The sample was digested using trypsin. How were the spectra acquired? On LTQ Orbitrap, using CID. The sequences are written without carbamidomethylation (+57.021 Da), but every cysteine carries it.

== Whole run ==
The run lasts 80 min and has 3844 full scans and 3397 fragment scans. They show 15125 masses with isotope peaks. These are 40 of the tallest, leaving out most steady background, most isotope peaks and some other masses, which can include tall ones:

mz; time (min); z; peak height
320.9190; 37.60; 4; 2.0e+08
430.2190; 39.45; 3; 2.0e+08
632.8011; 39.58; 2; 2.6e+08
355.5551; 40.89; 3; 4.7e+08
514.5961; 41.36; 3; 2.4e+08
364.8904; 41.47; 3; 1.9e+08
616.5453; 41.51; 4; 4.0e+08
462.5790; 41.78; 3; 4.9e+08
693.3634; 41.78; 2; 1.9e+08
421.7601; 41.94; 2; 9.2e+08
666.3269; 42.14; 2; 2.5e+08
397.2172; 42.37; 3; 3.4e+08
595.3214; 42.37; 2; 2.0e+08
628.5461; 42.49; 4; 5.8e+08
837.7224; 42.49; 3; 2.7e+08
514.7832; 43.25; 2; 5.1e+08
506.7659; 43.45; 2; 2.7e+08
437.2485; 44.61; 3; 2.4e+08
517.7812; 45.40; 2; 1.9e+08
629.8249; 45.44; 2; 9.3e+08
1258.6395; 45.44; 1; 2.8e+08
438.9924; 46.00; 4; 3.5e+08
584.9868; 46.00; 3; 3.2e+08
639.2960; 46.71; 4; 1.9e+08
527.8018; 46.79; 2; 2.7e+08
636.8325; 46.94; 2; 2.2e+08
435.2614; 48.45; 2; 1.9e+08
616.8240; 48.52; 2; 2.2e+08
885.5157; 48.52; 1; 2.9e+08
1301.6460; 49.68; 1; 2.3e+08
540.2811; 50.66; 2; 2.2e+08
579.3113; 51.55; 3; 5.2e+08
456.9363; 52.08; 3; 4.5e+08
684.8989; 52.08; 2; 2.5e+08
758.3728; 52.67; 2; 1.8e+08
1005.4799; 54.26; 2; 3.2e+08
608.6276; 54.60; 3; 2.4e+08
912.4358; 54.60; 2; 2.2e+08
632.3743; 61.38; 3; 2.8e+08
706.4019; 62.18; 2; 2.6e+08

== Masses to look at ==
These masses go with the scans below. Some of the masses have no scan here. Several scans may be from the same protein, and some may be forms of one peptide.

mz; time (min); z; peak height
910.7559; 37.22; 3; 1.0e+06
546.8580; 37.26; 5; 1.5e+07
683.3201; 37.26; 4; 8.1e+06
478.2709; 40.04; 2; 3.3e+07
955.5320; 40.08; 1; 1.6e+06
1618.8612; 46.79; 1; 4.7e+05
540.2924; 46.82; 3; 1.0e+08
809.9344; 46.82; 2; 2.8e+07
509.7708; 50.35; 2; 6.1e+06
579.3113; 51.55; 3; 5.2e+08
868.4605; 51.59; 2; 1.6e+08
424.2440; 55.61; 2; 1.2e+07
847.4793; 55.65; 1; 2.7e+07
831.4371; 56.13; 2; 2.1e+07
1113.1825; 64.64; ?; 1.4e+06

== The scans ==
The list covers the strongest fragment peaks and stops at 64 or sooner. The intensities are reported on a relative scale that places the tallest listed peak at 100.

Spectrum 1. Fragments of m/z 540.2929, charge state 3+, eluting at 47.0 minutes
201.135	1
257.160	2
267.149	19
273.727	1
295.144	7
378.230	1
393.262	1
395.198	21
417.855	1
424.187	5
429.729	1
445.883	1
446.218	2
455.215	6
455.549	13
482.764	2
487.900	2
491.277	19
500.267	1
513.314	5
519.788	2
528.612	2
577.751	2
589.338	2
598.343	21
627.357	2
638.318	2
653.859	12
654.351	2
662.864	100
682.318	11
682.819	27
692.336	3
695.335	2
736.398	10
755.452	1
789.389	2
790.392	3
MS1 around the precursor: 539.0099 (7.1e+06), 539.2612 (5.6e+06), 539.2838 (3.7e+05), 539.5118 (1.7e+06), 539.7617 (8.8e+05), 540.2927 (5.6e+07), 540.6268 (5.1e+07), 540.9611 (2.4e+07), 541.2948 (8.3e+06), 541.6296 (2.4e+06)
Likeliest peptide: FFEITPEKNPQLR (prob. 99%)
Matched peaks:
201.135	1	none
257.160	2	y4++
267.149	19	a2+
273.727	1	none
295.144	7	b2+
378.230	1	y6++
393.262	1	none
395.198	21	none
417.855	1	none
424.187	5	b3+
429.729	1	none
445.883	1	none
446.218	2	none
455.215	6	none
455.549	13	none
482.764	2	y8-NH3++
487.900	2	none
491.277	19	y8++
500.267	1	none
513.314	5	y4+
519.788	2	none
528.612	2	none
577.751	2	none
589.338	2	y10-H2O++
598.343	21	y10++
627.357	2	y5+
638.318	2	b5+
653.859	12	y11-H2O++
654.351	2	y11-NH3++
662.864	100	y11++
682.318	11	none
682.819	27	none
692.336	3	none
695.335	2	none
736.398	10	y12++
755.452	1	y6+
789.389	2	none
790.392	3	none

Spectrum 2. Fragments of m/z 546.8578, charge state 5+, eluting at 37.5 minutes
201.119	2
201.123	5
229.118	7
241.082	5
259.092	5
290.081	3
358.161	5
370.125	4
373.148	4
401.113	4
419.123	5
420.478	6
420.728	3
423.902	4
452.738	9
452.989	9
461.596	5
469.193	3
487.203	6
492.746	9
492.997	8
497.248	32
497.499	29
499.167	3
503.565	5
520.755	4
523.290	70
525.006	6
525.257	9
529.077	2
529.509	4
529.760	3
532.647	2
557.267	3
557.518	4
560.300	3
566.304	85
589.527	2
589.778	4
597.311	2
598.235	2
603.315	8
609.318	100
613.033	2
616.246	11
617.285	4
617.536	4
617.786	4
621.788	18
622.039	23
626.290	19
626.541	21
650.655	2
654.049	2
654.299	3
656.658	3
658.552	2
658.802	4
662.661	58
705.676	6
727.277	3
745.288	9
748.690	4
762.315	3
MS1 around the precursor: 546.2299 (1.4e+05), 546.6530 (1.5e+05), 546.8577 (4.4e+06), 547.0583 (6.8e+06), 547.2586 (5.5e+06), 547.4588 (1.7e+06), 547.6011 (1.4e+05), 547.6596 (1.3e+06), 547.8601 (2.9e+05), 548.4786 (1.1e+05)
Likeliest peptide: VEEEEECEEGQIPRPRPQHPER (prob. 90%)
Matched peaks:
201.119	2	none
201.123	5	a2+
229.118	7	b2+
241.082	5	EE-H2O internal
259.092	5	EE internal
290.081	3	EC internal
358.161	5	b3+
370.125	4	none
373.148	4	none
401.113	4	EEC-H2O internal
419.123	5	EEC internal
420.478	6	none
420.728	3	none
423.902	4	y10+++
452.738	9	none
452.989	9	none
461.596	5	y11+++
469.193	3	b4-H2O+
487.203	6	b4+
492.746	9	none
492.997	8	none
497.248	32	none
497.499	29	none
499.167	3	none
503.565	5	none
520.755	4	none
523.290	70	y13+++
525.006	6	none
525.257	9	none
529.077	2	none
529.509	4	none
529.760	3	none
532.647	2	none
557.267	3	none
557.518	4	none
560.300	3	none
566.304	85	y14+++
589.527	2	none
589.778	4	none
597.311	2	none
598.235	2	b5-H2O+
603.315	8	none
609.318	100	y15+++
613.033	2	none
616.246	11	b5+
617.285	4	none
617.536	4	none
617.786	4	none
621.788	18	none
622.039	23	none
626.290	19	none
626.541	21	none
650.655	2	none
654.049	2	none
654.299	3	none
656.658	3	none
658.552	2	none
658.802	4	none
662.661	58	y16+++
705.676	6	y17+++
727.277	3	b6-H2O+
745.288	9	b6+
748.690	4	y18+++
762.315	3	none

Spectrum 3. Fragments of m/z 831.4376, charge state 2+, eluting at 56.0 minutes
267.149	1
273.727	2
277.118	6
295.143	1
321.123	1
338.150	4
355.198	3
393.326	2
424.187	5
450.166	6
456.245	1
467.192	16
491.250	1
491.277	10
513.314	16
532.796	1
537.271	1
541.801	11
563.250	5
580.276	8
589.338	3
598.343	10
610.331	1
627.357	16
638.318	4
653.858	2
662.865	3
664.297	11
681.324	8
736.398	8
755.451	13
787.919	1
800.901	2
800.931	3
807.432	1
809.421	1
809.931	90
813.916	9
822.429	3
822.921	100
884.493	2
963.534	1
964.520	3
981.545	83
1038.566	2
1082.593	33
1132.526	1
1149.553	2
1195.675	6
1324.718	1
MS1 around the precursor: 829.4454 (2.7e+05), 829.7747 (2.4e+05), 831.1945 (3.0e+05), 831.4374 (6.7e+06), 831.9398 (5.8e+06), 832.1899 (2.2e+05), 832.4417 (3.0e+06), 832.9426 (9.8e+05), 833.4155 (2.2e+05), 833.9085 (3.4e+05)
Relative to scan 1, this peptide measures about 43.00 Da heavier. The peaks in common include scan 1's y4+, y5+, y6+, y8++, y10++, y11++ and y12++. Moved by the same mass: that scan's b2+ to 338.150, b3+ to 467.192, b5+ to 681.324.
Likeliest peptide: (+43.01)-FFEITPEKNPQLR (prob. 75%)
Matched peaks:
267.149	1	none
273.727	2	none
277.118	6	FE internal
295.143	1	none
321.123	1	none
338.150	4	b2+
355.198	3	PEK internal
393.326	2	none
424.187	5	none
450.166	6	none
456.245	1	TPEK internal
467.192	16	b3+
491.250	1	FEIT internal
491.277	10	y8++
513.314	16	y4+
532.796	1	y9-H2O++
537.271	1	none
541.801	11	y9++
563.250	5	none
580.276	8	b4+
589.338	3	y10-H2O++
598.343	10	y10++
610.331	1	y5-NH3+
627.357	16	y5+
638.318	4	none
653.858	2	y11-H2O++
662.865	3	y11++
664.297	11	none
681.324	8	b5+
736.398	8	y12++
755.451	13	y6+
787.919	1	none
800.901	2	none
800.931	3	none
807.432	1	none
809.421	1	none
809.931	90	none
813.916	9	none
822.429	3	prec-H2O++
822.921	100	prec-NH3++
884.493	2	y7+
963.534	1	y8-H2O+
964.520	3	y8-NH3+
981.545	83	y8+
1038.566	2	none
1082.593	33	y9+
1132.526	1	b9-NH3+
1149.553	2	b9+
1195.675	6	y10+
1324.718	1	y11+

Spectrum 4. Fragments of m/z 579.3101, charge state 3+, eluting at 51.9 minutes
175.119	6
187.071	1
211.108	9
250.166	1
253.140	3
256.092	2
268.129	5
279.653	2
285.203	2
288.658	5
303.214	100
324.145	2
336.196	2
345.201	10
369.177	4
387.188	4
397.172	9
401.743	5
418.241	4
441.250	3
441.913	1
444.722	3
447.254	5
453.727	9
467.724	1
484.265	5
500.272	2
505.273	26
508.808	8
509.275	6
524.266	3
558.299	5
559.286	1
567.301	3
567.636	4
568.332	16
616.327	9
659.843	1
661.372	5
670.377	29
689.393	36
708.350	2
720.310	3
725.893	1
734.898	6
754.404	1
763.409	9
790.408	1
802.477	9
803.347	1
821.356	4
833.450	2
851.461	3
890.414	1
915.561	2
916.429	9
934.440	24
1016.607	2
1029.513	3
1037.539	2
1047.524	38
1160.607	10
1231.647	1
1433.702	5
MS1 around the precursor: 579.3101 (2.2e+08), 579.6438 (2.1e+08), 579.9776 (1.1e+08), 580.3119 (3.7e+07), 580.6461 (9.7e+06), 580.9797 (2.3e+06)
Likeliest peptide: RLYEEWGIALSDKR (prob. 50%); RLYEEWGIALDSKR (prob. 15%); RLYEEWGILADSKR (prob. 10%)
Matched peaks for the leading candidate:
175.119	6	y1+
187.071	1	none
211.108	9	none
250.166	1	none
253.140	3	y4++
256.092	2	none
268.129	5	none
279.653	2	none
285.203	2	y2-H2O+
288.658	5	none
303.214	100	y2+
324.145	2	none
336.196	2	y6-H2O++
345.201	10	y6++
369.177	4	none
387.188	4	ALSD internal
397.172	9	none
401.743	5	y7++
418.241	4	y3+
441.250	3	none
441.913	1	none
444.722	3	none
447.254	5	none
453.727	9	none
467.724	1	b7++
484.265	5	none
500.272	2	none
505.273	26	y4+
508.808	8	none
509.275	6	none
524.266	3	b8++
558.299	5	none
559.286	1	none
567.301	3	none
567.636	4	none
568.332	16	none
616.327	9	b10++
659.843	1	b11++
661.372	5	none
670.377	29	none
689.393	36	y6+
708.350	2	b12-H2O++
720.310	3	none
725.893	1	none
734.898	6	none
754.404	1	none
763.409	9	none
790.408	1	y13++
802.477	9	y7+
803.347	1	none
821.356	4	none
833.450	2	none
851.461	3	none
890.414	1	none
915.561	2	none
916.429	9	b7-H2O+
934.440	24	b7+
1016.607	2	none
1029.513	3	b8-H2O+
1037.539	2	none
1047.524	38	b8+
1160.607	10	none
1231.647	1	b10+
1433.702	5	b12+

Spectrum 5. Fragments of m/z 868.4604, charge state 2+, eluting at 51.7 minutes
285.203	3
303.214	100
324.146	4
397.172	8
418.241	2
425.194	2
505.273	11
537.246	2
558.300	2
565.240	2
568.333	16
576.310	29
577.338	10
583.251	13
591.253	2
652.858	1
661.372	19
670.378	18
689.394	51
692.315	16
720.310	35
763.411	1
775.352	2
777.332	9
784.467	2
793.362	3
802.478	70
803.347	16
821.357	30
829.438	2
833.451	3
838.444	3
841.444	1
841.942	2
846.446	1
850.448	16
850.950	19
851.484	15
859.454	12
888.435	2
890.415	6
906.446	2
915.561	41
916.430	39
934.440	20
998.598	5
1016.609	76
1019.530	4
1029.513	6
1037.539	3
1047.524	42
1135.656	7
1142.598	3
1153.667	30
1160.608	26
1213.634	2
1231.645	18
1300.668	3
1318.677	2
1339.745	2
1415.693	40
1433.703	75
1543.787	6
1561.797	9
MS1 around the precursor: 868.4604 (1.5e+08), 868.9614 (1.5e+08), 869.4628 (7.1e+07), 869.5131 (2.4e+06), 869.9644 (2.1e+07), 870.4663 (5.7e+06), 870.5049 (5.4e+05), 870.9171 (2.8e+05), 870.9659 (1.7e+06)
Likeliest peptide: RLYEEWGIALSDKR (prob. 75%)
Matched peaks:
285.203	3	y2-H2O+
303.214	100	y2+
324.146	4	none
397.172	8	none
418.241	2	y3+
425.194	2	none
505.273	11	y4+
537.246	2	none
558.300	2	none
565.240	2	none
568.333	16	none
576.310	29	none
577.338	10	none
583.251	13	none
591.253	2	none
652.858	1	none
661.372	19	none
670.378	18	none
689.394	51	y6+
692.315	16	none
720.310	35	none
763.411	1	none
775.352	2	none
777.332	9	none
784.467	2	y7-H2O+
793.362	3	none
802.478	70	y7+
803.347	16	none
821.357	30	none
829.438	2	none
833.451	3	none
838.444	3	none
841.444	1	none
841.942	2	none
846.446	1	none
850.448	16	none
850.950	19	none
851.484	15	none
859.454	12	prec-H2O++
888.435	2	none
890.415	6	none
906.446	2	a7+
915.561	41	none
916.430	39	b7-H2O+
934.440	20	b7+
998.598	5	none
1016.609	76	none
1019.530	4	a8+
1029.513	6	b8-H2O+
1037.539	3	none
1047.524	42	b8+
1135.656	7	none
1142.598	3	none
1153.667	30	none
1160.608	26	none
1213.634	2	b10-H2O+
1231.645	18	b10+
1300.668	3	b11-H2O+
1318.677	2	b11+
1339.745	2	none
1415.693	40	b12-H2O+
1433.703	75	b12+
1543.787	6	b13-H2O+
1561.797	9	b13+

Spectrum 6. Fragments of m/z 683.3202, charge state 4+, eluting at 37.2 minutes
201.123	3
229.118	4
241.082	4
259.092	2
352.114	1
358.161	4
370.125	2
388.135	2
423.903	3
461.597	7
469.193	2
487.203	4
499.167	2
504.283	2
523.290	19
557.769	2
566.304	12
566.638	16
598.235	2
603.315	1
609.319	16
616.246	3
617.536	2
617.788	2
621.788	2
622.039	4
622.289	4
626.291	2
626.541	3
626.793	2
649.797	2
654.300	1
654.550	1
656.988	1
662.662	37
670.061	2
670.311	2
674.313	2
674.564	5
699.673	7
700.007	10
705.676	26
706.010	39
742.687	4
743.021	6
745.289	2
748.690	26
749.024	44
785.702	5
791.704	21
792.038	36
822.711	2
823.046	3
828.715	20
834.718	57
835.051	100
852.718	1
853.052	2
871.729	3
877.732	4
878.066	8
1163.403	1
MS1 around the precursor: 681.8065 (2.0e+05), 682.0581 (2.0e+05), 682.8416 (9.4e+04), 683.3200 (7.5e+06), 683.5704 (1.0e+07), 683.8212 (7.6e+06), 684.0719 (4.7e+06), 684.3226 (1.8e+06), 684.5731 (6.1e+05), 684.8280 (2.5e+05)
Same neutral mass as scan 2, in a different charge state and at about the same time. Shared peaks include that scan's y10+++, y11+++, y13+++, y14+++, y15+++, y16+++, y17+++ and y18+++.
Likeliest peptide: VEEEEECEEGQIPRPRPQHPER (prob. 99%)
Matched peaks:
201.123	3	a2+
229.118	4	b2+
241.082	4	EE-H2O internal
259.092	2	EE internal
352.114	1	none
358.161	4	b3+
370.125	2	EEE-H2O internal
388.135	2	EEE internal
423.903	3	y10+++
461.597	7	y11+++
469.193	2	b4-H2O+
487.203	4	b4+
499.167	2	none
504.283	2	y12+++
523.290	19	y13+++
557.769	2	none
566.304	12	y14+++
566.638	16	y14+++ iso1
598.235	2	b5-H2O+
603.315	1	none
609.319	16	y15+++
616.246	3	b5+
617.536	2	none
617.788	2	none
621.788	2	none
622.039	4	none
622.289	4	none
626.291	2	y20++++
626.541	3	y20++++ iso1
626.793	2	y20++++ iso2
649.797	2	none
654.300	1	none
654.550	1	none
656.988	1	none
662.662	37	y16+++
670.061	2	none
670.311	2	none
674.313	2	none
674.564	5	none
699.673	7	none
700.007	10	none
705.676	26	y17+++
706.010	39	y17+++ iso1
742.687	4	none
743.021	6	none
745.289	2	b6+
748.690	26	y18+++
749.024	44	y18+++ iso1
785.702	5	none
791.704	21	y19+++
792.038	36	y19+++ iso1
822.711	2	none
823.046	3	none
828.715	20	none
834.718	57	y20+++
835.051	100	y20+++ iso1
852.718	1	b21+++
853.052	2	b21+++ iso1
871.729	3	none
877.732	4	y21+++
878.066	8	y21+++ iso1
1163.403	1	b9+

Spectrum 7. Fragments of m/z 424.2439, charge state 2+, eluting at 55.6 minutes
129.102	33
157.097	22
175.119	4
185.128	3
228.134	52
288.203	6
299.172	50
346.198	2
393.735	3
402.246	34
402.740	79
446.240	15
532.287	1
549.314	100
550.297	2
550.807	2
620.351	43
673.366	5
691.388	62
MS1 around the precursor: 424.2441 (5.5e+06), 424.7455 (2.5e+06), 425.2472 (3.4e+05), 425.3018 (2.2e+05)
Likeliest peptide: AIGGFGGLR (prob. 98%)
Matched peaks:
129.102	33	none
157.097	22	none
175.119	4	y1+
185.128	3	b2+
228.134	52	IGG internal
288.203	6	y2+
299.172	50	b4+
346.198	2	none
393.735	3	none
402.246	34	y4+
402.740	79	none
446.240	15	b5+
532.287	1	y5-NH3+
549.314	100	y5+
550.297	2	none
550.807	2	none
620.351	43	none
673.366	5	b8+
691.388	62	none

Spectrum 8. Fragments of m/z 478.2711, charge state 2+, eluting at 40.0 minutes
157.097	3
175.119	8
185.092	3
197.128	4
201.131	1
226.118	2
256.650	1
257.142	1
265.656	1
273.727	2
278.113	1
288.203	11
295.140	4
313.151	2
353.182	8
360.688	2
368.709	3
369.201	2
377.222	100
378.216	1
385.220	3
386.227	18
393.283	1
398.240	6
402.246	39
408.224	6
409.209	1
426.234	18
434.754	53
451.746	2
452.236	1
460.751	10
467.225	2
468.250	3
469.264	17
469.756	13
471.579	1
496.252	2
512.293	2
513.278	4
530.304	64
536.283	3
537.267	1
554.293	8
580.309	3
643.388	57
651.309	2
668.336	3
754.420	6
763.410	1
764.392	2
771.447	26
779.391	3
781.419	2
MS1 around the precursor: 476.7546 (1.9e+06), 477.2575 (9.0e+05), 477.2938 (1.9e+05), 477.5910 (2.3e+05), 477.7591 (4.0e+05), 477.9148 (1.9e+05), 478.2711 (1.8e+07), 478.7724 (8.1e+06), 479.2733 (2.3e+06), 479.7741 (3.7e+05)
Likeliest peptide: SPQLQNLR (prob. 99%)
Matched peaks:
157.097	3	a2+
175.119	8	y1+
185.092	3	b2+
197.128	4	none
201.131	1	none
226.118	2	PQ internal
256.650	1	none
257.142	1	y4-NH3++
265.656	1	y4++
273.727	2	none
278.113	1	none
288.203	11	y2+
295.140	4	b3-H2O+
313.151	2	b3+
353.182	8	none
360.688	2	none
368.709	3	none
369.201	2	none
377.222	100	none
378.216	1	none
385.220	3	y3-NH3+
386.227	18	y6++
393.283	1	none
398.240	6	a4+
402.246	39	y3+
408.224	6	b4-H2O+
409.209	1	b4-NH3+
426.234	18	b4+
434.754	53	y7++
451.746	2	none
452.236	1	none
460.751	10	none
467.225	2	none
468.250	3	none
469.264	17	prec-H2O++
469.756	13	prec-NH3++
471.579	1	none
496.252	2	none
512.293	2	y4-H2O+
513.278	4	y4-NH3+
530.304	64	y4+
536.283	3	b5-H2O+
537.267	1	b5-NH3+
554.293	8	b5+
580.309	3	none
643.388	57	y5+
651.309	2	b6-NH3+
668.336	3	b6+
754.420	6	y6-NH3+
763.410	1	b7-H2O+
764.392	2	b7-NH3+
771.447	26	y6+
779.391	3	none
781.419	2	b7+

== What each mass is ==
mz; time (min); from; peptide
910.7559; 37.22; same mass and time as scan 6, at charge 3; VEEEEECEEGQIPRPRPQHPER
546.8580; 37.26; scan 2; VEEEEECEEGQIPRPRPQHPER
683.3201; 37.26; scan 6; VEEEEECEEGQIPRPRPQHPER
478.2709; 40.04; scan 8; SPQLQNLR
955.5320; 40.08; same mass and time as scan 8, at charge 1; SPQLQNLR
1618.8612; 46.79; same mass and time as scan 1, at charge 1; FFEITPEKNPQLR
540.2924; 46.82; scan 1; FFEITPEKNPQLR
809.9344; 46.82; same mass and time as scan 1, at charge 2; FFEITPEKNPQLR
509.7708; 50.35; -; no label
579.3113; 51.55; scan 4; RLYEEWGIALSDKR (uncertain)
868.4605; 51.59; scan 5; RLYEEWGIALSDKR (uncertain)
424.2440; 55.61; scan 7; AIGGFGGLR
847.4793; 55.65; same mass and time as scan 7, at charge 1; AIGGFGGLR
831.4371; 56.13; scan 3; (+43.01)-FFEITPEKNPQLR (uncertain)
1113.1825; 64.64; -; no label